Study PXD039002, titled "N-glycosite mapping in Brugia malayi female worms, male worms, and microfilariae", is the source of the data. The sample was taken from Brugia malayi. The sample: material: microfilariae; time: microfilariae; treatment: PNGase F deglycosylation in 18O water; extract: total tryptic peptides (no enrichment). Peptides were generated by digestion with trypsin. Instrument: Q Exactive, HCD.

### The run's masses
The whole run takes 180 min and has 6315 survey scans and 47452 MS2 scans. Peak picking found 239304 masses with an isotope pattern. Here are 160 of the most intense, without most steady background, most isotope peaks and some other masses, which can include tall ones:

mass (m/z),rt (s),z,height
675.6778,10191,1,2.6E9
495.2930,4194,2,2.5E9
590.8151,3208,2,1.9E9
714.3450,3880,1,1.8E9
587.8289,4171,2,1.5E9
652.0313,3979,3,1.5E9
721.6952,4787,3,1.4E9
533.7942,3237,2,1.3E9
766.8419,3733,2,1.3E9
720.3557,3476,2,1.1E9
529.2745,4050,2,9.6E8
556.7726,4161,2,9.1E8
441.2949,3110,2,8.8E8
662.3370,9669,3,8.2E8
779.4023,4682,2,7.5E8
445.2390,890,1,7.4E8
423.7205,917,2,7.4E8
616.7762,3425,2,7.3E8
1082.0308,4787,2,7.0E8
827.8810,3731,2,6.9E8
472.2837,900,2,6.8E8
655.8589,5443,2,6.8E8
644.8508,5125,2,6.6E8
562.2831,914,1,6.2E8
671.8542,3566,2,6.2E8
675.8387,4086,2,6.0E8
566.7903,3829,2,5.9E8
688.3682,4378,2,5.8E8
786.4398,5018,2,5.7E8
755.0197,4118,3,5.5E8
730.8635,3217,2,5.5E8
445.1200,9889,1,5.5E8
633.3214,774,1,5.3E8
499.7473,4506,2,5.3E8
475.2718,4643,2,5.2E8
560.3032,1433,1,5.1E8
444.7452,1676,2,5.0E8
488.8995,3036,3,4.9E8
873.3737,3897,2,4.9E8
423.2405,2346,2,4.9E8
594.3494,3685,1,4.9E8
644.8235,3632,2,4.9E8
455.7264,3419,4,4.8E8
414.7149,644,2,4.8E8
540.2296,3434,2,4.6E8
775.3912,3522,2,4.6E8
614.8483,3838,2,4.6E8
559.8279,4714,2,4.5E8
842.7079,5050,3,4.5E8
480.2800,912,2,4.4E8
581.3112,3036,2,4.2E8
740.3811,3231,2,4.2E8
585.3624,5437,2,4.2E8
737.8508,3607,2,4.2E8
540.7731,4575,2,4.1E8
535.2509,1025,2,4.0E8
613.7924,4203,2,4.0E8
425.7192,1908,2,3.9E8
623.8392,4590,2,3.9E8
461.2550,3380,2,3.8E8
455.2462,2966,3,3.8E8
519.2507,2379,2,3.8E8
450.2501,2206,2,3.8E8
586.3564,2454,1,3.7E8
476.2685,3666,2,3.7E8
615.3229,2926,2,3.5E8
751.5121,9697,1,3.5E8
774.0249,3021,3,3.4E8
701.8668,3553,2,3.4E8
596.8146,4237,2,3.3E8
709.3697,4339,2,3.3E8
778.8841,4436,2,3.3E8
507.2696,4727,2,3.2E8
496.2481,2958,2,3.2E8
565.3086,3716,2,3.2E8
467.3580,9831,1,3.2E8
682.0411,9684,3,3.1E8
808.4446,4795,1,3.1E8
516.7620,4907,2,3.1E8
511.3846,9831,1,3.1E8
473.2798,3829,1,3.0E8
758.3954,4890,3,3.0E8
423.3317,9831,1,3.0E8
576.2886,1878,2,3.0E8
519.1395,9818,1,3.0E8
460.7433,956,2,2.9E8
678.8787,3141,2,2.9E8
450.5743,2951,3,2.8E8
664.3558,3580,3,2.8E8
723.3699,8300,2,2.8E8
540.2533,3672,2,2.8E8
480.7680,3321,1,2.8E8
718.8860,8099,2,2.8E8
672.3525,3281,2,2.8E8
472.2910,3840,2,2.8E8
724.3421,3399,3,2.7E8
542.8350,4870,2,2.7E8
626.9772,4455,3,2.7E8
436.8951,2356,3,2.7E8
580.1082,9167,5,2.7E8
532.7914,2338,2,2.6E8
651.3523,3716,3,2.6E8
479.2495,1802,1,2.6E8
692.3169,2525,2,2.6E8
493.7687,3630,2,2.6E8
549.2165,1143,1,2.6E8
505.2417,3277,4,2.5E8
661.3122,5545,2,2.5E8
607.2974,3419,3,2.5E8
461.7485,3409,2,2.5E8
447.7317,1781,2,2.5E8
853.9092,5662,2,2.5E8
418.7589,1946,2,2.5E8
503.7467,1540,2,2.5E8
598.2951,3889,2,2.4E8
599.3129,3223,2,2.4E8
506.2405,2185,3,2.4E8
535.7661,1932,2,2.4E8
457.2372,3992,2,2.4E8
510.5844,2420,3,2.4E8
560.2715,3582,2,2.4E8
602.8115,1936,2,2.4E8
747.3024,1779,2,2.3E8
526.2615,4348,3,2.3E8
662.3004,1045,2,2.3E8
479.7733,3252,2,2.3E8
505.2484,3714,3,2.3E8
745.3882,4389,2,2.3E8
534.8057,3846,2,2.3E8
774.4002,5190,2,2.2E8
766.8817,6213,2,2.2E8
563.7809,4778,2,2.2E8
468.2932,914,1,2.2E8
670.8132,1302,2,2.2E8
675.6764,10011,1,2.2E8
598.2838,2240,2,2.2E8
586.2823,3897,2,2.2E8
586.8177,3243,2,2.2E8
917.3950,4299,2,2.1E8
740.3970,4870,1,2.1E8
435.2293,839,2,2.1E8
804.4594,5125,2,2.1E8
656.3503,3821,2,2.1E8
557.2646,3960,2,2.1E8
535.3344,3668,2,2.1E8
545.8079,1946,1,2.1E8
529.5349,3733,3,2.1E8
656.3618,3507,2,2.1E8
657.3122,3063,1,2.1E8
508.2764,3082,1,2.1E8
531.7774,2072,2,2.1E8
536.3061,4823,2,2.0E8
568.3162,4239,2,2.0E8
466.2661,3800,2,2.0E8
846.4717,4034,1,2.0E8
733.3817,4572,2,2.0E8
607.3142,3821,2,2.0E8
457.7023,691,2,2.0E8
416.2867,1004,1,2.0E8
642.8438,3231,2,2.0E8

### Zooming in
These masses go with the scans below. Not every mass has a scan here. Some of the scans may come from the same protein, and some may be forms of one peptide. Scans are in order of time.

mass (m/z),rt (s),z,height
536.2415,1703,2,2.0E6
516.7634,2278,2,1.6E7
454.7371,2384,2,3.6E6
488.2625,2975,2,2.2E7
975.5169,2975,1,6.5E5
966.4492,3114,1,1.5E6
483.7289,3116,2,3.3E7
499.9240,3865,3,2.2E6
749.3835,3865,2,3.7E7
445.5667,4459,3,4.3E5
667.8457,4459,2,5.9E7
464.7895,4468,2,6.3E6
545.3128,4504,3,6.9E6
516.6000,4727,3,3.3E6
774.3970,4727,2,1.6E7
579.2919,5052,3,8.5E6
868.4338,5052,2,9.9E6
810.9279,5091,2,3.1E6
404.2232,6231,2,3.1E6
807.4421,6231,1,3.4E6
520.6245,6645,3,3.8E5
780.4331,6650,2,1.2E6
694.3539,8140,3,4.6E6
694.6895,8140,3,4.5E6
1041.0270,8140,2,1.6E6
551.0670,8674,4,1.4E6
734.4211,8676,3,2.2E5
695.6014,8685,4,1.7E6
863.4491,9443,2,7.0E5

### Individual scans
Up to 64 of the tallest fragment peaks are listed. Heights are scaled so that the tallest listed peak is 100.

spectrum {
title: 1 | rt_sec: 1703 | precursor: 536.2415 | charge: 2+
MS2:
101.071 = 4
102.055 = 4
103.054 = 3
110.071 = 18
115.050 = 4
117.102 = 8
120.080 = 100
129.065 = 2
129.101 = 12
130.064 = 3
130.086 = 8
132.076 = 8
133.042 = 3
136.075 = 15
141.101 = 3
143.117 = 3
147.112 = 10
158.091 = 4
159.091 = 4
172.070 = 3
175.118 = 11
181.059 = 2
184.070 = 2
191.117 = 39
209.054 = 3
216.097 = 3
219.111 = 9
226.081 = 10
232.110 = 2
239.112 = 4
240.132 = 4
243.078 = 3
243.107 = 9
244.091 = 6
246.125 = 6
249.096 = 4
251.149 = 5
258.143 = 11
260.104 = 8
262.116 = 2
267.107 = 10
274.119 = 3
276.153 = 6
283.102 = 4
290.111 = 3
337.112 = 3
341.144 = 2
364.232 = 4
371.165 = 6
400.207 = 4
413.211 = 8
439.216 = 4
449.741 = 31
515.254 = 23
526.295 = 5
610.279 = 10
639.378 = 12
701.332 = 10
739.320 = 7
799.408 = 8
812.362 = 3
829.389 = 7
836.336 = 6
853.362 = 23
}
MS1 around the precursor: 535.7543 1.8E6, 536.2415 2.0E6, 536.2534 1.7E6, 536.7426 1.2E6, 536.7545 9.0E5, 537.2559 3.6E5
Assigned peaks:
* 147.112 = y1
* 276.153 = y2
* 439.216 = y3
* 610.279 = y5
* 739.320 = y6
* 853.362 = y7
* 219.111 = b2
* 129.101 = y1-H2O
* 130.086 = y1-NH3
* 258.143 = y2-H2O
* 836.336 = y7-NH3
* 191.117 = a2
* 172.070 = internal GN
* 216.097 = internal NE-CO
* 226.081 = internal NE-H2O
* 244.091 = internal NE
* 262.116 = internal FN
* 102.055 = immonium E
* 120.080 = immonium F
* 136.075 = immonium Y
Interpretation: AFNEGNYEK
Assignment confidence: secure, 99%
Source protein: TPR_REGION domain-containing protein (Bma-hip-1, A0A4E9F4S3)
Probable second peptide in the scan: NQQWPAGDR, charge 2, m/z 536.25; its peaks: y1 175.118, b2 243.107, b3 371.165, y5 515.254, y6 701.332, y7 829.389

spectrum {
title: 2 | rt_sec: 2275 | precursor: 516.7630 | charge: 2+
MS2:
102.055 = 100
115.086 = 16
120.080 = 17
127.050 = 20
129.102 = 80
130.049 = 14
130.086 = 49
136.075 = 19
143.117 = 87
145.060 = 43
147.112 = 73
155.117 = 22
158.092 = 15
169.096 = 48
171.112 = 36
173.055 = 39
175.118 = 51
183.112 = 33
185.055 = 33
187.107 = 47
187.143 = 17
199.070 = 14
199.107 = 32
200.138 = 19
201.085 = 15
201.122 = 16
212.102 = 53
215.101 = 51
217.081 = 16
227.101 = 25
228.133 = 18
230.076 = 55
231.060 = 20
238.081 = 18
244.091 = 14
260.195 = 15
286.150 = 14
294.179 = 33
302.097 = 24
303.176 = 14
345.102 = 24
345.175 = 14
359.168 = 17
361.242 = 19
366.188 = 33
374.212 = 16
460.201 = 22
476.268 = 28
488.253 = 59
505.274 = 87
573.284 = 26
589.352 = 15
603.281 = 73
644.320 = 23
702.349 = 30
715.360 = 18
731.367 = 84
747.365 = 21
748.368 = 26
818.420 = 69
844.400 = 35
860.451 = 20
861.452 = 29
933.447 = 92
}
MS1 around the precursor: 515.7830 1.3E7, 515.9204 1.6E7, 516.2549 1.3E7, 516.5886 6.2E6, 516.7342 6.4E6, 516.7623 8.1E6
Assigned peaks:
* 147.112 = y1
* 260.195 = y2
* 361.242 = y3
* 476.268 = y4
* 589.352 = y5
* 818.420 = y7
* 933.447 = y8
* 215.101 = b2
* 129.102 = y1-H2O
* 130.086 = y1-NH3
* 187.107 = a2
* 345.102 = internal DDN
Interpretation: VDDNIDTIK
Assignment confidence: secure, 99%
Source protein: Adenylate kinase isoenzyme 1 (Bm14014, A0A0H5S4P3)
Probable second peptide in the scan: KTDDIAAEVDNAQR, charge 3, m/z 515.92; its peaks: y1 175.118, y2 303.176, b3 345.175, y3 374.212, b4 460.201, y4 488.253, b5 573.284, y5 603.281, b6 644.320, y6 702.349, b7 715.360, b8 844.400

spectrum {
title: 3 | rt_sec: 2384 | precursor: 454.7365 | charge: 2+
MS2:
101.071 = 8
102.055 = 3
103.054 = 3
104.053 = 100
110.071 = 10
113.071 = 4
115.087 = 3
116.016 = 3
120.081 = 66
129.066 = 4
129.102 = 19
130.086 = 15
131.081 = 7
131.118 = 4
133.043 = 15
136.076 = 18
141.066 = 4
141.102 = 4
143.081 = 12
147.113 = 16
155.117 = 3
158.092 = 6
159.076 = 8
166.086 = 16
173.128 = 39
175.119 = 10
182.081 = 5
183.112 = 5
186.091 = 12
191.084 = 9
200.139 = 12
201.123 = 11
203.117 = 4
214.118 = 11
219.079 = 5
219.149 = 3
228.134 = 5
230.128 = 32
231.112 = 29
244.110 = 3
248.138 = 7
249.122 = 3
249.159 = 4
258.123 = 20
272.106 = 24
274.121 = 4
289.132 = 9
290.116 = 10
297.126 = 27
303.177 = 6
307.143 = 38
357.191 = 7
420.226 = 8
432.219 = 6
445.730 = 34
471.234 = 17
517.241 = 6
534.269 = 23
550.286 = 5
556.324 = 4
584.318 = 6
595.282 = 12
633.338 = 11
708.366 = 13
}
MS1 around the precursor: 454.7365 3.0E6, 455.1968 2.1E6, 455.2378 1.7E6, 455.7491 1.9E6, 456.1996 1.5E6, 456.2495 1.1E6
Assigned peaks:
* 147.113 = y1
* 307.143 = y2
* 420.226 = y3
* 534.269 = y4
* 633.338 = y5
* 129.102 = y1-H2O
* 130.086 = y1-NH3
* 289.132 = y2-H2O
* 290.116 = y2-NH3
* 517.241 = y4-NH3
* 258.123 = b2-H2O
* 357.191 = b3-H2O
* 471.234 = b4-H2O
* 584.318 = b5-H2O
* 101.071 = a1
* 248.138 = a2
* 445.730 = precursor-H2O++
* 120.081 = immonium F
* 133.043 = immonium C(cam)
Interpretation: QFVNIC[Carbamidomethyl]K
Assignment confidence: secure, 99%
Source protein: TPR_REGION domain-containing protein (Bma-hip-1, A0A4E9F4S3)

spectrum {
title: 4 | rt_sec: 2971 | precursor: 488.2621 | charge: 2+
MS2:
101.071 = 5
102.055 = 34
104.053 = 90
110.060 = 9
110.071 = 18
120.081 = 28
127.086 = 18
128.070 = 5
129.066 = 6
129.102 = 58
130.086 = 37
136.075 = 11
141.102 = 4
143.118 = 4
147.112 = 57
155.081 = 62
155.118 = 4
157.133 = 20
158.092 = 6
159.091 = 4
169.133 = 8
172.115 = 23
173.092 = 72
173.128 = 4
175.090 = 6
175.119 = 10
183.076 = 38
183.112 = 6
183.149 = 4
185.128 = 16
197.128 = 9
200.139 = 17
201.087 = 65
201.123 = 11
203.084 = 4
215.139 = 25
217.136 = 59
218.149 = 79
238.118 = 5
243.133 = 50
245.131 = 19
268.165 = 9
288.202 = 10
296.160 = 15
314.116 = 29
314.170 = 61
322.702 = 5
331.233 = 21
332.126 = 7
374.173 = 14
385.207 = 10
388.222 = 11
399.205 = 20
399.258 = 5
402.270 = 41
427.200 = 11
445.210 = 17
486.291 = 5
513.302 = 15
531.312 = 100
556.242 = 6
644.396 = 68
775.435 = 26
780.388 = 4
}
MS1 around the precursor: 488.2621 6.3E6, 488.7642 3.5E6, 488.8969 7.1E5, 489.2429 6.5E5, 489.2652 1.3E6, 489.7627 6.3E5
Assigned peaks:
* 147.112 = y1
* 218.149 = y2
* 331.233 = y3
* 402.270 = y4
* 531.312 = y5
* 644.396 = y6
* 322.702 = y6++
* 775.435 = y7
* 388.222 = y7++
* 201.087 = b2
* 332.126 = b3
* 445.210 = b4
* 129.102 = y1-H2O
* 130.086 = y1-NH3
* 200.139 = y2-H2O
* 201.123 = y2-NH3
* 513.302 = y5-H2O
* 183.076 = b2-H2O
* 314.116 = b3-H2O
* 427.200 = b4-H2O
* 556.242 = b5-H2O
* 102.055 = a1
* 173.092 = a2
* 157.133 = internal AI-CO
* 175.090 = internal AM-CO
* 185.128 = internal AI
* 203.084 = internal AM
* 215.139 = internal IE-CO
* 217.136 = internal MI-CO
* 243.133 = internal IE
* 245.131 = internal MI
* 296.160 = internal IEA-H2O
* 314.170 = internal IEA
* 374.173 = internal MIE
* 385.207 = internal EAIA
* 104.053 = immonium M
Interpretation: EAMIEAIAK
Assignment confidence: secure, 99%
Source protein: Adenylate kinase isoenzyme 1 (Bm14014, A0A0H5S4P3)

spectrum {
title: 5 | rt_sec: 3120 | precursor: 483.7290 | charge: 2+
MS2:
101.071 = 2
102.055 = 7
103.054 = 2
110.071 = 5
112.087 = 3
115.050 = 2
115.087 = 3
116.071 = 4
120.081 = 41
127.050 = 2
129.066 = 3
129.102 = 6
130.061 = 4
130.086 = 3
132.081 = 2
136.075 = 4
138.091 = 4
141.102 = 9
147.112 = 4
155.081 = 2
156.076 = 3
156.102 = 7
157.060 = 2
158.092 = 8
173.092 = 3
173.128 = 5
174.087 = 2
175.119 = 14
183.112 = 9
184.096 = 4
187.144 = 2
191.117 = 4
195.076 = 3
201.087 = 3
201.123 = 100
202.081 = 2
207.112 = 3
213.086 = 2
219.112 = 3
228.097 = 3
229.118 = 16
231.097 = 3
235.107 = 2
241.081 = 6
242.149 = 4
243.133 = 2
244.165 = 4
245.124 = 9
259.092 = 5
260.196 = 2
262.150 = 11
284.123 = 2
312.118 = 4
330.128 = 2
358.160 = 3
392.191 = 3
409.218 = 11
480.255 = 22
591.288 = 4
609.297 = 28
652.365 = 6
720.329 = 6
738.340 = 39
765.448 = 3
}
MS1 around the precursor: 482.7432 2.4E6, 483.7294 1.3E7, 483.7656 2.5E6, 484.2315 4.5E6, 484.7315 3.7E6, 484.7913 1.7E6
Assigned peaks:
* 175.119 = y1
* 262.150 = y2
* 409.218 = y3
* 480.255 = y4
* 609.297 = y5
* 738.340 = y6
* 229.118 = b2
* 358.160 = b3
* 158.092 = y1-NH3
* 245.124 = y2-NH3
* 392.191 = y3-NH3
* 591.288 = y5-H2O
* 720.329 = y6-H2O
* 201.123 = a2
* 173.092 = internal EA-CO
* 191.117 = internal AF-CO
* 201.087 = internal EA
* 207.112 = internal FS-CO
* 219.112 = internal AF
* 231.097 = internal EE-CO
* 235.107 = internal FS
* 241.081 = internal EE-H2O
* 243.133 = internal LE
* 259.092 = internal EE
* 312.118 = internal EEA-H2O
* 330.128 = internal EEA
* 102.055 = immonium E
* 112.087 = immonium R-NH3
* 120.081 = immonium F
Interpretation: DLEEAFSR
Assignment confidence: secure, 99%
Source protein: Bm8919 (Bm1_14275, A0A0K0JXH0)

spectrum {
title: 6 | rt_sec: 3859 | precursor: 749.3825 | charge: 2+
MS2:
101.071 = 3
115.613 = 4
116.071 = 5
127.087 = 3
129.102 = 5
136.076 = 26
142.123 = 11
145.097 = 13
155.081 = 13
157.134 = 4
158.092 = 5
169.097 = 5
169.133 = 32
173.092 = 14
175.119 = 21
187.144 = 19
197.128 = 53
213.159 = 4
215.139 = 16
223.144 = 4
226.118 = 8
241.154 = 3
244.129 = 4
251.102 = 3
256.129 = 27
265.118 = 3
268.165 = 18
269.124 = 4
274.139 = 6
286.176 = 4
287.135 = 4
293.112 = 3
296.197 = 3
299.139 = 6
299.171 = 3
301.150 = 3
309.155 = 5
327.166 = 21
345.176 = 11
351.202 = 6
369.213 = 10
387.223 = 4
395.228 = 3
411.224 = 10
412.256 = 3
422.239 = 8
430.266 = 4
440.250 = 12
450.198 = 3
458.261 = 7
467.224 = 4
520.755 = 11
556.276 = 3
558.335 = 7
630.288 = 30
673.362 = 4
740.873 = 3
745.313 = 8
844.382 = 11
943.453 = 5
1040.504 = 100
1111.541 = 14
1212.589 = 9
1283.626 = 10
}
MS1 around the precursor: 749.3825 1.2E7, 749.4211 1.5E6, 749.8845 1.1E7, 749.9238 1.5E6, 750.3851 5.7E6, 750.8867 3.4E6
Assigned peaks:
* 175.119 = y1
* 467.224 = y3
* 630.288 = y4
* 745.313 = y5
* 844.382 = y6
* 943.453 = y7
* 1040.504 = y8
* 520.755 = y8++
* 1111.541 = y9
* 556.276 = y9++
* 1212.589 = y10
* 1283.626 = y11
* 215.139 = b2
* 286.176 = b3
* 387.223 = b4
* 458.261 = b5
* 158.092 = y1-NH3
* 287.135 = y2-NH3
* 450.198 = y3-NH3
* 197.128 = b2-H2O
* 268.165 = b3-H2O
* 369.213 = b4-H2O
* 440.250 = b5-H2O
* 187.144 = a2
* 430.266 = a5
* 740.873 = precursor-NH3++
* 145.097 = internal TA-CO
* 155.081 = internal TA-H2O
* 169.097 = internal AP
* 173.092 = internal TA
* 226.118 = internal ATA-H2O
* 244.129 = internal ATA
* 256.129 = internal TAT-H2O
* 265.118 = internal YE-CO
* 274.139 = internal TAT
* 293.112 = internal YE
* 296.197 = internal PVV
* 345.176 = internal TATA
* 411.224 = internal PVVD
* 136.076 = immonium Y
Interpretation: ITATAPVVDYYER
Assignment confidence: secure, 99%
Source protein: Adenylate kinase isoenzyme 1 (Bm14014, A0A0H5S4P3)

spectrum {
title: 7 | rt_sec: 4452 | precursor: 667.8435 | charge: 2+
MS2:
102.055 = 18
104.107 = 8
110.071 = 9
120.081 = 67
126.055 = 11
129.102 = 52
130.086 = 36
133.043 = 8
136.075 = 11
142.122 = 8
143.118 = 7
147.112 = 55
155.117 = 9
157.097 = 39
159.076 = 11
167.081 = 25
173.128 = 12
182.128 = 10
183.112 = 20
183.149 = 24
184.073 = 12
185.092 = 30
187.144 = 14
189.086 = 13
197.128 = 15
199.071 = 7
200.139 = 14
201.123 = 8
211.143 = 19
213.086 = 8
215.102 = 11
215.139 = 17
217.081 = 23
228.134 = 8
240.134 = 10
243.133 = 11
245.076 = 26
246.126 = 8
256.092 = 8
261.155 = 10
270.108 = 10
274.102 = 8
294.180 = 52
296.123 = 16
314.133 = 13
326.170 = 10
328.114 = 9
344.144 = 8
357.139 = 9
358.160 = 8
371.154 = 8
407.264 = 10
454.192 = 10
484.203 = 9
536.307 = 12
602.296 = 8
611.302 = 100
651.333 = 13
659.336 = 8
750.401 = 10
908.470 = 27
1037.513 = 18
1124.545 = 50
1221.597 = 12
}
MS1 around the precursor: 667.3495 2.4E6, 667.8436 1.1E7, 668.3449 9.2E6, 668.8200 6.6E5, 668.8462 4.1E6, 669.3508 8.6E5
Assigned peaks:
* 147.112 = y1
* 294.180 = y2
* 407.264 = y3
* 536.307 = y4
* 651.333 = y5
* 750.401 = y6
* 908.470 = y8
* 1037.513 = y9
* 1124.545 = y10
* 1221.597 = y11
* 611.302 = y11++
* 211.143 = b2
* 129.102 = y1-H2O
* 130.086 = y1-NH3
* 602.296 = y11-H2O++
* 183.149 = a2
* 659.336 = precursor-NH3++
* 157.097 = internal PS-CO
* 159.076 = internal GT
* 167.081 = internal PS-H2O
* 173.128 = internal TV-CO
* 183.112 = internal TV-H2O
* 185.092 = internal PS
* 189.086 = internal SE-CO
* 199.071 = internal SE-H2O
* 201.123 = internal TV
* 215.102 = internal VD
* 215.139 = internal EI-CO
* 217.081 = internal SE
* 243.133 = internal EI
* 245.076 = internal DE
* 256.092 = internal SEG-H2O
* 274.102 = internal SEG
* 296.123 = internal PSE-H2O
* 314.133 = internal PSE
* 344.144 = internal VDE
* 358.160 = internal DEI
* 371.154 = internal PSEG
* 102.055 = immonium E
* 120.081 = immonium F
Interpretation: IPSEGTVDEIFK
Assignment confidence: secure, 99%
Source protein: Adenylate kinase isoenzyme 1 (Bm14014, A0A0H5S4P3)

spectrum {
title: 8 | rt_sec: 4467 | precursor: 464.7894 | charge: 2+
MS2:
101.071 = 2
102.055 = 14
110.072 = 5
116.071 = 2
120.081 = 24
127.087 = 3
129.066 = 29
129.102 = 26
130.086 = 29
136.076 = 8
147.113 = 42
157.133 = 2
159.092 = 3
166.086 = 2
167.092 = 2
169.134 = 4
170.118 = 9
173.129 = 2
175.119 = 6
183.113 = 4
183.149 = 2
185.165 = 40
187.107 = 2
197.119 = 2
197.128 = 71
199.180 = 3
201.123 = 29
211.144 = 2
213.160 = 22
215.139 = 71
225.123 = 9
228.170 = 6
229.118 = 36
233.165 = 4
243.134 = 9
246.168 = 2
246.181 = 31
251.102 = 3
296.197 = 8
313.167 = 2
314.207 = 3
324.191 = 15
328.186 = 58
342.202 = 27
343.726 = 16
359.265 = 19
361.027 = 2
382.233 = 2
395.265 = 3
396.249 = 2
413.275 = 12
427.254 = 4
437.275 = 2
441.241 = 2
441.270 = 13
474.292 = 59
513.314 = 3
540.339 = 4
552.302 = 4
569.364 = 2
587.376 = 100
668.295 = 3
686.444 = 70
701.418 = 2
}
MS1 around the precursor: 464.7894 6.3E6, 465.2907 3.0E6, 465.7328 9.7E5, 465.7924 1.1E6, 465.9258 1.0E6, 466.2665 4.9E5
Assigned peaks:
* 147.113 = y1
* 246.181 = y2
* 359.265 = y3
* 474.292 = y4
* 587.376 = y5
* 686.444 = y6
* 343.726 = y6++
* 243.134 = b2
* 342.202 = b3
* 129.102 = y1-H2O
* 130.086 = y1-NH3
* 228.170 = y2-H2O
* 569.364 = y5-H2O
* 225.123 = b2-H2O
* 324.191 = b3-H2O
* 437.275 = b4-H2O
* 552.302 = b5-H2O
* 102.055 = a1
* 215.139 = a2
* 314.207 = a3
* 185.165 = internal IV-CO
* 201.123 = internal LD-CO
* 213.160 = internal IV
* 229.118 = internal LD
* 328.186 = internal VLD
* 441.270 = internal IVLD
Interpretation: EIVLDLVK
Assignment confidence: secure, 99%
Source protein: Adenylate kinase isoenzyme 1 (Bm14014, A0A0H5S4P3)

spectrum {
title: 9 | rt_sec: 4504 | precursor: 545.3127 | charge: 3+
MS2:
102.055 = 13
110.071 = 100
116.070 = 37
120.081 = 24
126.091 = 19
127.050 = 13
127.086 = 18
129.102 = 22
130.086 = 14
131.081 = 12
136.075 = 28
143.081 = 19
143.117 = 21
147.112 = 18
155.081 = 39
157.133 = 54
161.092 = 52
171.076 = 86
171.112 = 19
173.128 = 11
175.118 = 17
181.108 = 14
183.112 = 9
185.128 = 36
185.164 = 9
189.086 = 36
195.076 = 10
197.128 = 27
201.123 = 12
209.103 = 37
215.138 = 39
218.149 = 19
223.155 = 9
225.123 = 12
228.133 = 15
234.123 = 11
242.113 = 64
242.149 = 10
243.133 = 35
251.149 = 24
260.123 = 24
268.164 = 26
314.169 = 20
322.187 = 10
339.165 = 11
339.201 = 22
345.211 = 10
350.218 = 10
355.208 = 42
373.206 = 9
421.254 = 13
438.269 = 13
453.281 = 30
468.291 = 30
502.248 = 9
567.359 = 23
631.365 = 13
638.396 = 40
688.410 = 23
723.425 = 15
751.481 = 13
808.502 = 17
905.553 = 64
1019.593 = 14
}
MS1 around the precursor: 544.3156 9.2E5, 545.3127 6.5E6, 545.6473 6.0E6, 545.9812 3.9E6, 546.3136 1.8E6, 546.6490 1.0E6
Assigned peaks:
* 147.112 = y1
* 218.149 = y2
* 355.208 = y3
* 468.291 = y4
* 567.359 = y5
* 638.396 = y6
* 751.481 = y7
* 808.502 = y8
* 905.553 = y9
* 453.281 = y9++
* 1019.593 = y10
* 631.365 = y12++
* 723.425 = y14++
* 189.086 = b2
* 260.123 = b3
* 373.206 = b4
* 502.248 = b5
* 129.102 = y1-H2O
* 130.086 = y1-NH3
* 201.123 = y2-NH3
* 171.076 = b2-H2O
* 242.113 = b3-H2O
* 161.092 = a2
* 345.211 = a4
* 127.086 = internal PG-CO
* 143.117 = internal GL-CO
* 155.081 = internal PG
* 157.133 = internal AI-CO
* 171.112 = internal GL
* 181.108 = internal HA-CO
* 185.128 = internal AI
* 209.103 = internal HA
* 215.138 = internal IE-CO
* 223.155 = internal LH-CO
* 225.123 = internal IE-H2O
* 228.133 = internal LN
* 242.149 = internal GLA
* 243.133 = internal IE
* 251.149 = internal LH
* 268.164 = internal PGL
* 314.169 = internal AIE
* 322.187 = internal LHA
* 339.201 = internal PGLA
* 350.218 = internal VLH
* 421.254 = internal AVLH
* 438.269 = internal PGLAV
* 102.055 = immonium E
* 110.071 = immonium H
Interpretation: TSAIELNPGLAVLHAK
Assignment confidence: secure, 99%
Source protein: TPR_REGION domain-containing protein (Bma-hip-1, A0A4E9F4S3)

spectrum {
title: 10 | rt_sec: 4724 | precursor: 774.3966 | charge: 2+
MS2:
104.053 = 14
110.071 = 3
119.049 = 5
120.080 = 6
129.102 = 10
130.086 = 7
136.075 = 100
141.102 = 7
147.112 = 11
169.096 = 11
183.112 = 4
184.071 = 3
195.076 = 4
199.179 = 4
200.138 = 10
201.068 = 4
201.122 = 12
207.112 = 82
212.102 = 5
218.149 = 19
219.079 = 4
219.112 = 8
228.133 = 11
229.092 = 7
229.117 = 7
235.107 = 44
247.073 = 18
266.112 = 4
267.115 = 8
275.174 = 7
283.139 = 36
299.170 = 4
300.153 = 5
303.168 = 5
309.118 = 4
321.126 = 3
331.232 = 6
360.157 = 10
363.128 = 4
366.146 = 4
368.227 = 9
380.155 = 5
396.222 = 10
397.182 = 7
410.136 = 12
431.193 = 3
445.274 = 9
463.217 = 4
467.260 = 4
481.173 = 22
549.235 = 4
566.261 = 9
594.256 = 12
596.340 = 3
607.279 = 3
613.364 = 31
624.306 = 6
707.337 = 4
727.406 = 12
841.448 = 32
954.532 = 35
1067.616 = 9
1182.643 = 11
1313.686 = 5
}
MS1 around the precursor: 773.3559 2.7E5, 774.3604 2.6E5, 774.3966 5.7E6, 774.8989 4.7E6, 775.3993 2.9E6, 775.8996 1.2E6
Assigned peaks:
* 147.112 = y1
* 218.149 = y2
* 331.232 = y3
* 445.274 = y4
* 613.364 = y6
* 727.406 = y7
* 841.448 = y8
* 954.532 = y9
* 1067.616 = y10
* 1182.643 = y11
* 1313.686 = y12
* 235.107 = b2
* 366.146 = b3
* 481.173 = b4
* 594.256 = b5
* 707.337 = b6
* 129.102 = y1-H2O
* 130.086 = y1-NH3
* 200.138 = y2-H2O
* 201.122 = y2-NH3
* 596.340 = y6-NH3
* 207.112 = a2
* 566.261 = a5
* 141.102 = internal PA-CO
* 169.096 = internal PA
* 212.102 = internal NP
* 219.079 = internal MD-CO
* 228.133 = internal IN
* 229.092 = internal NN
* 229.117 = internal DI
* 247.073 = internal MD
* 283.139 = internal NPA
* 299.170 = internal ANI
* 360.157 = internal MDI
* 396.222 = internal PANI
* 397.182 = internal NNPA
* 410.136 = internal YMD
* 467.260 = internal PANIA
* 104.053 = immonium M
* 136.075 = immonium Y
Interpretation: AYMDIINNPANIAK
Assignment confidence: secure, 99%
Source protein: TPR_REGION domain-containing protein (Bma-hip-1, A0A4E9F4S3)

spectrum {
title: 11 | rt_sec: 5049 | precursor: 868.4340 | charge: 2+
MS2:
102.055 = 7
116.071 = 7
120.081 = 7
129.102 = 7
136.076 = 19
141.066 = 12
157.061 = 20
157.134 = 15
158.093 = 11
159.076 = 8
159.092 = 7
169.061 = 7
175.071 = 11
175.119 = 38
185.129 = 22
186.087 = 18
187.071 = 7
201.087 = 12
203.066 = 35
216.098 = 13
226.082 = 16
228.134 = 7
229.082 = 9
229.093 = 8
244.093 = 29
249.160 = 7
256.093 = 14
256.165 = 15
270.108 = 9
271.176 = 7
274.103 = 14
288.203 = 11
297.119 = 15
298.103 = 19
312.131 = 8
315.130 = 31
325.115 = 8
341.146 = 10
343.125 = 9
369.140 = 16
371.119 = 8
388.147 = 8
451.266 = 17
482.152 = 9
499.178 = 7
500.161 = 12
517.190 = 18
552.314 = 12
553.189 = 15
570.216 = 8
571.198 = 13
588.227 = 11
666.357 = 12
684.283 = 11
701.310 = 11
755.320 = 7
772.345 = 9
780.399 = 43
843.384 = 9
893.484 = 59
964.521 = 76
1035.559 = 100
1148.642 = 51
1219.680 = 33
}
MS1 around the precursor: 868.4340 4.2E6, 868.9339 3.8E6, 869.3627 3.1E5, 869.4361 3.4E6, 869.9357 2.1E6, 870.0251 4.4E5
Assigned peaks:
* 175.119 = y1
* 288.203 = y2
* 451.266 = y3
* 552.314 = y4
* 666.357 = y5
* 780.399 = y6
* 893.484 = y7
* 964.521 = y8
* 1035.559 = y9
* 1148.642 = y10
* 1219.680 = y11
* 203.066 = b2
* 274.103 = b3
* 388.147 = b4
* 517.190 = b5
* 588.227 = b6
* 701.310 = b7
* 772.345 = b8
* 843.384 = b9
* 158.093 = y1-NH3
* 271.176 = y2-NH3
* 256.093 = b3-H2O
* 371.119 = b4-NH3
* 499.178 = b5-H2O
* 500.161 = b5-NH3
* 570.216 = b6-H2O
* 571.198 = b6-NH3
* 684.283 = b7-NH3
* 755.320 = b8-NH3
* 175.071 = a2
* 157.134 = internal AL-CO
* 159.076 = internal DA-CO
* 185.129 = internal AL
* 186.087 = internal AN
* 187.071 = internal DA
* 201.087 = internal EA
* 216.098 = internal NT
* 226.082 = internal NE-H2O
* 228.134 = internal LN
* 229.093 = internal NN
* 244.093 = internal NE
* 256.165 = internal ALA
* 297.119 = internal ANE-H2O
* 315.130 = internal ANE
* 102.055 = immonium E
* 136.076 = immonium Y
Interpretation: SDANEALAALNNTYIR
Assignment confidence: secure, 99%
Source protein: Bm8919 (Bm1_14275, A0A0K0JXH0)

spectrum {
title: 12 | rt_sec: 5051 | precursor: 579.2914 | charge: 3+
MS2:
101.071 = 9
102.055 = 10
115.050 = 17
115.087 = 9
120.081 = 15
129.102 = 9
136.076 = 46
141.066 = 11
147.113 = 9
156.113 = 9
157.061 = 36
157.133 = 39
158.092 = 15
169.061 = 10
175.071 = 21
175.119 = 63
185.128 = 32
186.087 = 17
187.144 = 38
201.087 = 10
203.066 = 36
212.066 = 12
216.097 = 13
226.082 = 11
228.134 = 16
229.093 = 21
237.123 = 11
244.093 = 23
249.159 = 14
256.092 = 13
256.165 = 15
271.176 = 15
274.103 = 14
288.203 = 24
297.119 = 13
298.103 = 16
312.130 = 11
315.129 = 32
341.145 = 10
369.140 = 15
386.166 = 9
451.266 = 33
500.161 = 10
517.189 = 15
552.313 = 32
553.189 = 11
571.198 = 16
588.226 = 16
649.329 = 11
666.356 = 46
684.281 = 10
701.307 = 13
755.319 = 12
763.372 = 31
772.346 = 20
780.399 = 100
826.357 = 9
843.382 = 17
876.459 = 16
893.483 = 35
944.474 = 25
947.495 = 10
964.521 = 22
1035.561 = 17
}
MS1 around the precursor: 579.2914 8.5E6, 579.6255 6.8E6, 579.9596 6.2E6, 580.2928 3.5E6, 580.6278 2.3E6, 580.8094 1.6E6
Same neutral mass as scan 11, in a different charge state and at about the same time. Recurring here: scan 11's y2, y3, y4, y5, y6, y7, y8 and y9.
Assigned peaks:
* 175.119 = y1
* 288.203 = y2
* 451.266 = y3
* 552.313 = y4
* 666.356 = y5
* 780.399 = y6
* 893.483 = y7
* 964.521 = y8
* 1035.561 = y9
* 203.066 = b2
* 274.103 = b3
* 517.189 = b5
* 588.226 = b6
* 701.307 = b7
* 772.346 = b8
* 843.382 = b9
* 158.092 = y1-NH3
* 271.176 = y2-NH3
* 649.329 = y5-NH3
* 763.372 = y6-NH3
* 876.459 = y7-NH3
* 947.495 = y8-NH3
* 256.092 = b3-H2O
* 500.161 = b5-NH3
* 571.198 = b6-NH3
* 684.281 = b7-NH3
* 755.319 = b8-NH3
* 826.357 = b9-NH3
* 175.071 = a2
* 157.133 = internal AL-CO
* 185.128 = internal AL
* 186.087 = internal AN
* 201.087 = internal EA
* 216.097 = internal NT
* 226.082 = internal NE-H2O
* 228.134 = internal LN
* 229.093 = internal NN
* 244.093 = internal NE
* 256.165 = internal ALA
* 297.119 = internal ANE-H2O
* 315.129 = internal ANE
* 386.166 = internal ANEA
* 102.055 = immonium E
* 136.076 = immonium Y
Interpretation: SDANEALAALNNTYIR
Assignment confidence: secure, 99%
Source protein: Bm8919 (Bm1_14275, A0A0K0JXH0)

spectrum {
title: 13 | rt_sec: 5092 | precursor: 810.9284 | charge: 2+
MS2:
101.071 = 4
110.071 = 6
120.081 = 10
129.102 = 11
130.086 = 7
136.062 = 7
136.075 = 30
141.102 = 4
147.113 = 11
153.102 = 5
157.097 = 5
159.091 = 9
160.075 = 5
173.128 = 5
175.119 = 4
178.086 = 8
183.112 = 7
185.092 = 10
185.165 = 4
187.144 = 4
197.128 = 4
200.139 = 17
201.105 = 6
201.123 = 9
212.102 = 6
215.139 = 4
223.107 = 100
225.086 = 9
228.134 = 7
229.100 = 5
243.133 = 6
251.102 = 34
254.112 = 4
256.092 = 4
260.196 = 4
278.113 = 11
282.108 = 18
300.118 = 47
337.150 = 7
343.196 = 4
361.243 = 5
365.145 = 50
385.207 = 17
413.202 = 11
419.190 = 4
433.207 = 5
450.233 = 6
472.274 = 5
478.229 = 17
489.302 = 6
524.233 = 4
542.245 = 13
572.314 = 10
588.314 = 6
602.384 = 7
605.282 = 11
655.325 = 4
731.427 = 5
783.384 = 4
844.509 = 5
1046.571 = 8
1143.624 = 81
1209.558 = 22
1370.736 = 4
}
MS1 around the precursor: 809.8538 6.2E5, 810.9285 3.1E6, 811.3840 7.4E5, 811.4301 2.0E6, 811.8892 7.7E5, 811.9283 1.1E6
Assigned peaks:
* 147.113 = y1
* 260.196 = y2
* 361.243 = y3
* 489.302 = y4
* 602.384 = y5
* 731.427 = y6
* 844.509 = y7
* 1046.571 = y9
* 1143.624 = y10
* 572.314 = y10++
* 251.102 = b2
* 365.145 = b3
* 478.229 = b4
* 129.102 = y1-H2O
* 130.086 = y1-NH3
* 472.274 = y4-NH3
* 223.107 = a2
* 337.150 = a3
* 450.233 = a4
* 157.097 = internal PS-CO
* 185.092 = internal PS
* 187.144 = internal TL-CO
* 197.128 = internal TL-H2O
* 200.139 = internal NL-CO
* 215.139 = internal TL
* 228.134 = internal NL
* 243.133 = internal IE
* 278.113 = internal YN
* 282.108 = internal PSD-H2O
* 300.118 = internal PSD
* 343.196 = internal IQT
* 413.202 = internal LPSD
* 542.245 = internal PSDIE
* 655.325 = internal PSDIEI
* 101.071 = immonium Q
* 136.075 = immonium Y
Interpretation: SYNLPSDIEIQTLK
Assignment confidence: secure, 99%
Source protein: Bm9080 (Bm18077, A0A0K0JY14)

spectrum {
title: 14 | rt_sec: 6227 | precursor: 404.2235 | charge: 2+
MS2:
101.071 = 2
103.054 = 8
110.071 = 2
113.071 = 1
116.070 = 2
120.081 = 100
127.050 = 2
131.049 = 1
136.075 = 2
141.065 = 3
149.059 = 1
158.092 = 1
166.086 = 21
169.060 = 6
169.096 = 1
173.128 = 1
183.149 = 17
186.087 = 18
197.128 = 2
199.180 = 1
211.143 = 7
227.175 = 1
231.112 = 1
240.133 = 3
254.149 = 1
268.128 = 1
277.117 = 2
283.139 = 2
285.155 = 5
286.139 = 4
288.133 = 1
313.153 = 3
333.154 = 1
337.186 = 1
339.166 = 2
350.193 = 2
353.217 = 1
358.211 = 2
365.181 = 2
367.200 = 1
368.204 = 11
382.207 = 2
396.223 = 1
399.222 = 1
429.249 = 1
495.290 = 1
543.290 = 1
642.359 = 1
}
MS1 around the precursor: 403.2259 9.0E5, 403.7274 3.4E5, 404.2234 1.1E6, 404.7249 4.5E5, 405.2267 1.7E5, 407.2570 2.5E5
Assigned peaks:
* 166.086 = y1
* 313.153 = y2
* 186.087 = b2
* 285.155 = b3
* 382.207 = b4
* 495.290 = b5
* 642.359 = b6
* 169.060 = b2-NH3
* 268.128 = b3-NH3
* 365.181 = b4-NH3
* 158.092 = a2
* 183.149 = internal PI-CO
* 197.128 = internal VP
* 211.143 = internal PI
* 358.211 = internal PIF
* 120.081 = immonium F
Interpretation: ANVPIFF
Assignment confidence: probable, 95%
Source protein: Adenylate kinase isoenzyme 1 (Bm14014, A0A0H5S4P3)

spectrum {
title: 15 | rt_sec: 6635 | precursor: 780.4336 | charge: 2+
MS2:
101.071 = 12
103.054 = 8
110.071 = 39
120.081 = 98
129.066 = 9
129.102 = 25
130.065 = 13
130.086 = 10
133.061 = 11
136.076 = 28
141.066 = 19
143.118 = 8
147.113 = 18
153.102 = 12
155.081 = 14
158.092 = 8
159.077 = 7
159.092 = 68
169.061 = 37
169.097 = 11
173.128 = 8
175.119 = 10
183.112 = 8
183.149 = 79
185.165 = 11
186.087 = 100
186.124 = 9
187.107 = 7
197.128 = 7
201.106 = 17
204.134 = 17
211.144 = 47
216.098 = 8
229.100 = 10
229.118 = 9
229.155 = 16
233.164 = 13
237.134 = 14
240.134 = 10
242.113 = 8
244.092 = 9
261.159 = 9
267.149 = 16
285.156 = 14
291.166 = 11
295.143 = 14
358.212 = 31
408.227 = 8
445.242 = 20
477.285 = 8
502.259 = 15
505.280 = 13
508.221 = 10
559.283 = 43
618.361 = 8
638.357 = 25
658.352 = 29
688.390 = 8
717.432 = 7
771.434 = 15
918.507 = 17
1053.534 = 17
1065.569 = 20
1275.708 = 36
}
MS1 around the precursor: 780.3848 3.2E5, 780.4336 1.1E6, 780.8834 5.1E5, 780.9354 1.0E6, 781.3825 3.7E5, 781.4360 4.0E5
Compared with scan 14, this peptide measures about 752.42 Da heavier. The peaks in common include scan 14's b2 and b3. Moved by the same mass: scan 14's y1 to 918.507 (y10 here), y2 to 1065.569 (y11 here).
Assigned peaks:
* 147.113 = y1
* 204.134 = y2
* 291.166 = y3
* 445.242 = y5
* 502.259 = y6
* 559.283 = y7
* 658.352 = y8
* 771.434 = y9
* 918.507 = y10
* 1065.569 = y11
* 1275.708 = y13
* 638.357 = y13++
* 186.087 = b2
* 285.156 = b3
* 129.102 = y1-H2O
* 130.086 = y1-NH3
* 186.124 = y2-H2O
* 187.107 = y2-NH3
* 169.061 = b2-NH3
* 477.285 = b5-H2O
* 158.092 = a2
* 155.081 = internal GP
* 183.149 = internal PI-CO
* 197.128 = internal VP
* 211.144 = internal PI
* 233.164 = internal IF-CO
* 242.113 = internal PGS
* 261.159 = internal IF
* 267.149 = internal FF-CO
* 295.143 = internal FF
* 358.212 = internal PIF
* 408.227 = internal IFF
* 505.280 = internal PIFF
* 618.361 = internal PIFFI
* 717.432 = internal PIFFIV
* 120.081 = immonium F
Interpretation: ANVPIFFIVGGPGSGK
Assignment confidence: secure, 99%
Source protein: Adenylate kinase isoenzyme 1 (Bm14014, A0A0H5S4P3)

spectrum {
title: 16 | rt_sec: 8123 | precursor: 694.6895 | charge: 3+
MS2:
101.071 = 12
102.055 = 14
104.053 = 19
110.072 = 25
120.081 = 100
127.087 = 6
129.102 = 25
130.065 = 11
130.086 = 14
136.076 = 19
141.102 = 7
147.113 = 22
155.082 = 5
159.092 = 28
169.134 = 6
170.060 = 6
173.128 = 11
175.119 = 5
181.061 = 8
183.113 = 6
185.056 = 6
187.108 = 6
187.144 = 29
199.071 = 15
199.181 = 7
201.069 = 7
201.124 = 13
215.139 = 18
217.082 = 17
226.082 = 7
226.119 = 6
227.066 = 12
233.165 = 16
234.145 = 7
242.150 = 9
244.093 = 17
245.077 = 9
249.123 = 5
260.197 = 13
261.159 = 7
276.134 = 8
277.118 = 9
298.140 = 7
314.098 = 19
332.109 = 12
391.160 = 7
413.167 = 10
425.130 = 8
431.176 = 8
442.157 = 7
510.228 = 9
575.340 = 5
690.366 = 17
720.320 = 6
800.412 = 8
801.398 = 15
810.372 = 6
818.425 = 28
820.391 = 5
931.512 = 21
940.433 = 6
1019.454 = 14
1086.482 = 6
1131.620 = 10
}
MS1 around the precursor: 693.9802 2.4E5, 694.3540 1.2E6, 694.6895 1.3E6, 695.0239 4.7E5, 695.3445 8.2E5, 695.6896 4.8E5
Assigned peaks:
* 147.113 = y1
* 260.197 = y2
* 575.340 = y5
* 690.366 = y6
* 818.425 = y7
* 931.512 = y8
* 1131.620 = y10
* 261.159 = b2
* 720.320 = b6
* 129.102 = y1-H2O
* 130.086 = y1-NH3
* 215.139 = y4-NH3++
* 800.412 = y7-H2O
* 801.398 = y7-NH3
* 1019.454 = b9-H2O
* 233.165 = a2
* 173.128 = internal SL-CO
* 183.113 = internal SL-H2O
* 187.108 = internal SV
* 199.071 = internal SE-H2O
* 201.124 = internal SL
* 217.082 = internal SE
* 227.066 = internal DE-H2O
* 242.150 = internal LQ
* 244.093 = internal QD
* 245.077 = internal DE
* 276.134 = internal FQ
* 314.098 = internal DSE-H2O
* 332.109 = internal DSE
* 391.160 = internal FQD
* 431.176 = internal DSEV
* 101.071 = immonium Q
* 102.055 = immonium E
* 104.053 = immonium M
* 120.081 = immonium F
Interpretation: IFQDSEVMSLLQDESVLK isolated at M+1
Assignment confidence: secure, 99%
Source protein: TPR_REGION domain-containing protein (Bma-hip-1, A0A4E9F4S3)

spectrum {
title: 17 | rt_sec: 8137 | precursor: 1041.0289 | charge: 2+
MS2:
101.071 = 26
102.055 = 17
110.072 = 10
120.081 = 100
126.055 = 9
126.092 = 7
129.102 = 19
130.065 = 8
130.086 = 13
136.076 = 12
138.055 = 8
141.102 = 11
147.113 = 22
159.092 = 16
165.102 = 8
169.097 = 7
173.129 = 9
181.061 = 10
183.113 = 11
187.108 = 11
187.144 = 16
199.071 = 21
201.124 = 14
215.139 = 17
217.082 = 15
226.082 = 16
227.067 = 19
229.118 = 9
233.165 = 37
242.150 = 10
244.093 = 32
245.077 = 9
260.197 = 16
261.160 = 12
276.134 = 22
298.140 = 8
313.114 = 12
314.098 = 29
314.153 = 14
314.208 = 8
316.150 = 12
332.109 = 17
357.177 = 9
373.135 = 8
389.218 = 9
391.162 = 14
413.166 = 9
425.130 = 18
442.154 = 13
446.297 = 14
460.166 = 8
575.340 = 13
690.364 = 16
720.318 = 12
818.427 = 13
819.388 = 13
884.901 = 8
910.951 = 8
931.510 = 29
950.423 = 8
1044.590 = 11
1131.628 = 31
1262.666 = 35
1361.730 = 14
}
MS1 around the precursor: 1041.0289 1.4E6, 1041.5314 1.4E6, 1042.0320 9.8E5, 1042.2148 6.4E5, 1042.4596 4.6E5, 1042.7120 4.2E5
Assigned peaks:
* 147.113 = y1
* 260.197 = y2
* 446.297 = y4
* 575.340 = y5
* 690.364 = y6
* 818.427 = y7
* 931.510 = y8
* 1044.590 = y9
* 1131.628 = y10
* 1262.666 = y11
* 1361.730 = y12
* 910.951 = y16++
* 261.160 = b2
* 389.218 = b3
* 720.318 = b6
* 819.388 = b7
* 950.423 = b8
* 129.102 = y1-H2O
* 130.086 = y1-NH3
* 233.165 = a2
* 169.097 = internal SV-H2O
* 173.129 = internal SL-CO
* 183.113 = internal SL-H2O
* 187.108 = internal SV
* 199.071 = internal SE-H2O
* 201.124 = internal SL
* 217.082 = internal SE
* 227.067 = internal DE-H2O
* 229.118 = internal EV
* 242.150 = internal LQ
* 244.093 = internal QD
* 245.077 = internal DE
* 276.134 = internal FQ
* 298.140 = internal SEV-H2O
* 314.098 = internal DSE-H2O
* 314.208 = internal SLL
* 316.150 = internal SEV
* 332.109 = internal DSE
* 357.177 = internal LQD
* 373.135 = internal QDE
* 391.162 = internal FQD
* 460.166 = internal QDSE
* 101.071 = immonium Q
* 102.055 = immonium E
* 120.081 = immonium F
Interpretation: IFQDSEVMSLLQDESVLK
Assignment confidence: secure, 99%
Source protein: TPR_REGION domain-containing protein (Bma-hip-1, A0A4E9F4S3)

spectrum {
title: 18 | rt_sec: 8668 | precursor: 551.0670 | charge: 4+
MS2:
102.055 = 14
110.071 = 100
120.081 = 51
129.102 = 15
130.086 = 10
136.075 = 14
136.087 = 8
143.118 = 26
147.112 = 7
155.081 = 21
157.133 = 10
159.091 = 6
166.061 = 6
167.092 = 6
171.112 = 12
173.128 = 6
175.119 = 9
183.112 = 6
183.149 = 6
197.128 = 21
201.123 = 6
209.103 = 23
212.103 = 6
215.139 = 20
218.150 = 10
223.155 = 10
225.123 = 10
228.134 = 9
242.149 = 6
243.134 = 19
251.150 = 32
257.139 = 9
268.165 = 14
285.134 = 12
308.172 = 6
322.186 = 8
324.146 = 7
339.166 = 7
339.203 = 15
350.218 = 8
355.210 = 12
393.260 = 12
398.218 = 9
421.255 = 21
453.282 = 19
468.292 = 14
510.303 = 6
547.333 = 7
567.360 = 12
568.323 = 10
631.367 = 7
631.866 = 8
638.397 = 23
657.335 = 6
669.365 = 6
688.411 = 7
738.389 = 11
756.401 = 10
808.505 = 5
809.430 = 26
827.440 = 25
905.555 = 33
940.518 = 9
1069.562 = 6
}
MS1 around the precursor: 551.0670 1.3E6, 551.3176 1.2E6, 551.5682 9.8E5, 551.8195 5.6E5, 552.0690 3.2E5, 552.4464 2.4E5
Relative to scan 9, this peptide measures about 567.32 Da heavier. Recurring here: scan 9's y3, y4, y5, y6, y8, y9, y9++ and y12++. Shifted by that mass: scan 9's b2 to 756.401 (b7 here), b3 to 827.440 (b8 here), b4 to 940.518 (b9 here), b5 to 1069.562 (b10 here).
Assigned peaks:
* 147.112 = y1
* 218.150 = y2
* 355.210 = y3
* 468.292 = y4
* 567.360 = y5
* 638.397 = y6
* 808.505 = y8
* 905.555 = y9
* 453.282 = y9++
* 510.303 = y10++
* 631.367 = y12++
* 171.112 = b2
* 421.255 = b4
* 568.323 = b5
* 669.365 = b6
* 756.401 = b7
* 827.440 = b8
* 940.518 = b9
* 1069.562 = b10
* 129.102 = y1-H2O
* 130.086 = y1-NH3
* 201.123 = y2-NH3
* 738.389 = b7-H2O
* 809.430 = b8-H2O
* 143.118 = a2
* 393.260 = a4
* 155.081 = internal PG
* 209.103 = internal HA
* 212.103 = internal NP
* 215.139 = internal IE-CO
* 223.155 = internal LH-CO
* 225.123 = internal IE-H2O
* 228.134 = internal LN
* 242.149 = internal GLA
* 243.134 = internal IE
* 251.150 = internal LH
* 257.139 = internal HF-CO
* 268.165 = internal PGL
* 285.134 = internal HF
* 322.186 = internal LHA
* 339.203 = internal PGLA
* 350.218 = internal VLH
* 398.218 = internal LHF
* 102.055 = immonium E
* 110.071 = immonium H
* 120.081 = immonium F
* 631.866 = y12++ 13C
Interpretation: AVLHFTSAIELNPGLAVLHAK
Assignment confidence: secure, 99%
Source protein: TPR_REGION domain-containing protein (Bma-hip-1, A0A4E9F4S3)

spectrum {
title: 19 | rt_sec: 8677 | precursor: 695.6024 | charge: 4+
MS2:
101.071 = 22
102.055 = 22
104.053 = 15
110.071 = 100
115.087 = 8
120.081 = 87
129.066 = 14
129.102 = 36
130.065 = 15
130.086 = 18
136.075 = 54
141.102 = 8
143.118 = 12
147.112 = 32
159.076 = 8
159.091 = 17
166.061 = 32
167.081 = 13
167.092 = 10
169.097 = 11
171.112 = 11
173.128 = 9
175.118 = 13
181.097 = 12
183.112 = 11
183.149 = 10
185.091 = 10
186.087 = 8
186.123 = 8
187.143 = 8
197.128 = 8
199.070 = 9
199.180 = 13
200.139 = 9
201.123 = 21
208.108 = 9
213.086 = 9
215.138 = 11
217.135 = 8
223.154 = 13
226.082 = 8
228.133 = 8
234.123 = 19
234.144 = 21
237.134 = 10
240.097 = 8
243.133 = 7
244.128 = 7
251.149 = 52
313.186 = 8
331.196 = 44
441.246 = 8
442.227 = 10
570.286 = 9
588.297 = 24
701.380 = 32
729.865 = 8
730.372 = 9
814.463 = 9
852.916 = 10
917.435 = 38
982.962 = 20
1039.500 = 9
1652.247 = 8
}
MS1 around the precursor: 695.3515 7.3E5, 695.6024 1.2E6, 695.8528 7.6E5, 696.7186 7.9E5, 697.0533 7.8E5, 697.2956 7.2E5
Assigned peaks: none
Interpretation: none found

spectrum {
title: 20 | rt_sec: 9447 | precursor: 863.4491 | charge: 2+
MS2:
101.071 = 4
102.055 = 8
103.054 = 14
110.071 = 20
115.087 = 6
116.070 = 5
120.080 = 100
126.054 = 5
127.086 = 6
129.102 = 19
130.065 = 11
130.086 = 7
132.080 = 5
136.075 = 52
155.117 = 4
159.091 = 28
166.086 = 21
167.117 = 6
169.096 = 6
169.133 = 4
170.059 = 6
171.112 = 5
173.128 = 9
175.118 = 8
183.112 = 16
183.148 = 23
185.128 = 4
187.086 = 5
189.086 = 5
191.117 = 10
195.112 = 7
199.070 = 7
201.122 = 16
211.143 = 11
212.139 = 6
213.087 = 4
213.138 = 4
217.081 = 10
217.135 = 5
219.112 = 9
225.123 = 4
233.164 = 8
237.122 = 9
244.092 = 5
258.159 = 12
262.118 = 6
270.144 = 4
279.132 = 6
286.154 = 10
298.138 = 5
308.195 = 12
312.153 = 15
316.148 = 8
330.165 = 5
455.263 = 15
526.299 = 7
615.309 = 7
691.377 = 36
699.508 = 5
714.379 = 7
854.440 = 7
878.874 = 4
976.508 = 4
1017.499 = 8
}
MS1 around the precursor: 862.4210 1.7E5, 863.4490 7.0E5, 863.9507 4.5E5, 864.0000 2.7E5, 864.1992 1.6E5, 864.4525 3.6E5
Assigned peaks:
* 166.086 = y1
* 237.122 = y2
* 691.377 = y6
* 854.440 = y7
* 201.122 = b2
* 330.165 = b3
* 615.309 = b5
* 714.379 = b6
* 219.112 = y2-H2O
* 183.112 = b2-H2O
* 312.153 = b3-H2O
* 1017.499 = b9-H2O
* 173.128 = a2
* 167.117 = internal PP-CO
* 171.112 = internal VA
* 183.148 = internal PL-CO
* 189.086 = internal SE-CO
* 195.112 = internal PP
* 199.070 = internal SE-H2O
* 211.143 = internal PL
* 217.081 = internal SE
* 258.159 = internal VW-CO
* 286.154 = internal VW
* 298.138 = internal SEV-H2O
* 308.195 = internal PPL
* 316.148 = internal SEV
* 455.263 = internal PPLF
* 526.299 = internal PPLFA
* 102.055 = immonium E
* 120.080 = immonium F
* 136.075 = immonium Y
* 159.091 = immonium W
Interpretation: LSEVWVASYPPLFAF
Assignment confidence: secure, 99%
Source protein: Bm8919 (Bm1_14275, A0A0K0JXH0)

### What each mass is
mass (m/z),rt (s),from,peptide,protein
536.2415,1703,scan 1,AFNEGNYEK,Bma-hip-1
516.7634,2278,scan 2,VDDNIDTIK,Adenylate kinase isoenzyme 1 (A0A0H5S4P3)
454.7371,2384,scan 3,QFVNIC[Carbamidomethyl]K,Bma-hip-1
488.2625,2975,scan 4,EAMIEAIAK,Adenylate kinase isoenzyme 1 (A0A0H5S4P3)
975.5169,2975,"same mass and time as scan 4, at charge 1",EAMIEAIAK,Adenylate kinase isoenzyme 1 (A0A0H5S4P3)
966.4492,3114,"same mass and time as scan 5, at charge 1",DLEEAFSR,Bm8919 (A0A0K0JXH0)
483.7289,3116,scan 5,DLEEAFSR,Bm8919 (A0A0K0JXH0)
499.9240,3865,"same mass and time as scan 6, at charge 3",ITATAPVVDYYER,Adenylate kinase isoenzyme 1 (A0A0H5S4P3)
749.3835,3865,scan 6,ITATAPVVDYYER,Adenylate kinase isoenzyme 1 (A0A0H5S4P3)
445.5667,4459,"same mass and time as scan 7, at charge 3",IPSEGTVDEIFK,Adenylate kinase isoenzyme 1 (A0A0H5S4P3)
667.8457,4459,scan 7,IPSEGTVDEIFK,Adenylate kinase isoenzyme 1 (A0A0H5S4P3)
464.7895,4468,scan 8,EIVLDLVK,Adenylate kinase isoenzyme 1 (A0A0H5S4P3)
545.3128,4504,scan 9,TSAIELNPGLAVLHAK,Bma-hip-1
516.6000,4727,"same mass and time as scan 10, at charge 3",AYMDIINNPANIAK,Bma-hip-1
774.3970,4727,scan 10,AYMDIINNPANIAK,Bma-hip-1
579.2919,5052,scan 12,SDANEALAALNNTYIR,Bm8919 (A0A0K0JXH0)
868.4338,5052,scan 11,SDANEALAALNNTYIR,Bm8919 (A0A0K0JXH0)
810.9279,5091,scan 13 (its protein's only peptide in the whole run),SYNLPSDIEIQTLK,Bm9080 (A0A0K0JY14) (rests on one peptide)
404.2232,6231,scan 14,ANVPIFF,Adenylate kinase isoenzyme 1 (A0A0H5S4P3)
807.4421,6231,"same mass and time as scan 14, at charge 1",ANVPIFF,Adenylate kinase isoenzyme 1 (A0A0H5S4P3)
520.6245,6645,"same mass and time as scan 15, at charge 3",ANVPIFFIVGGPGSGK,Adenylate kinase isoenzyme 1 (A0A0H5S4P3)
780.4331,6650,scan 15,ANVPIFFIVGGPGSGK,Adenylate kinase isoenzyme 1 (A0A0H5S4P3)
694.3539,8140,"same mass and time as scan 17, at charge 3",IFQDSEVMSLLQDESVLK,Bma-hip-1
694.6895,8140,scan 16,IFQDSEVMSLLQDESVLK isolated at M+1,Bma-hip-1
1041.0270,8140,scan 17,IFQDSEVMSLLQDESVLK,Bma-hip-1
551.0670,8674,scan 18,AVLHFTSAIELNPGLAVLHAK,Bma-hip-1
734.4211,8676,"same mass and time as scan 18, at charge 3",AVLHFTSAIELNPGLAVLHAK,Bma-hip-1
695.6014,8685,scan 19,unlabelled,-
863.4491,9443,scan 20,LSEVWVASYPPLFAF,Bm8919 (A0A0K0JXH0)

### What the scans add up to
- Scans 1, 3, 9, 10, 16, 17 and 18: 6 peptides of TPR_REGION domain-containing protein (Bma-hip-1, A0A4E9F4S3). These scans cover residues 10-16, 116-145 and 284-315 of its 367 residues.
- Scans 2, 4, 6, 7, 8, 14 and 15: 7 peptides of Adenylate kinase isoenzyme 1 (Bm14014, A0A0H5S4P3). These scans cover residues 17-32, 81-97, 151-159, 166-178 and 185-196 of its 207 residues.
- Scans 5, 11, 12 and 20: 3 peptides of Bm8919 (Bm1_14275, A0A0K0JXH0). These scans cover residues 61-68, 72-86 and 93-108 of its 200 residues.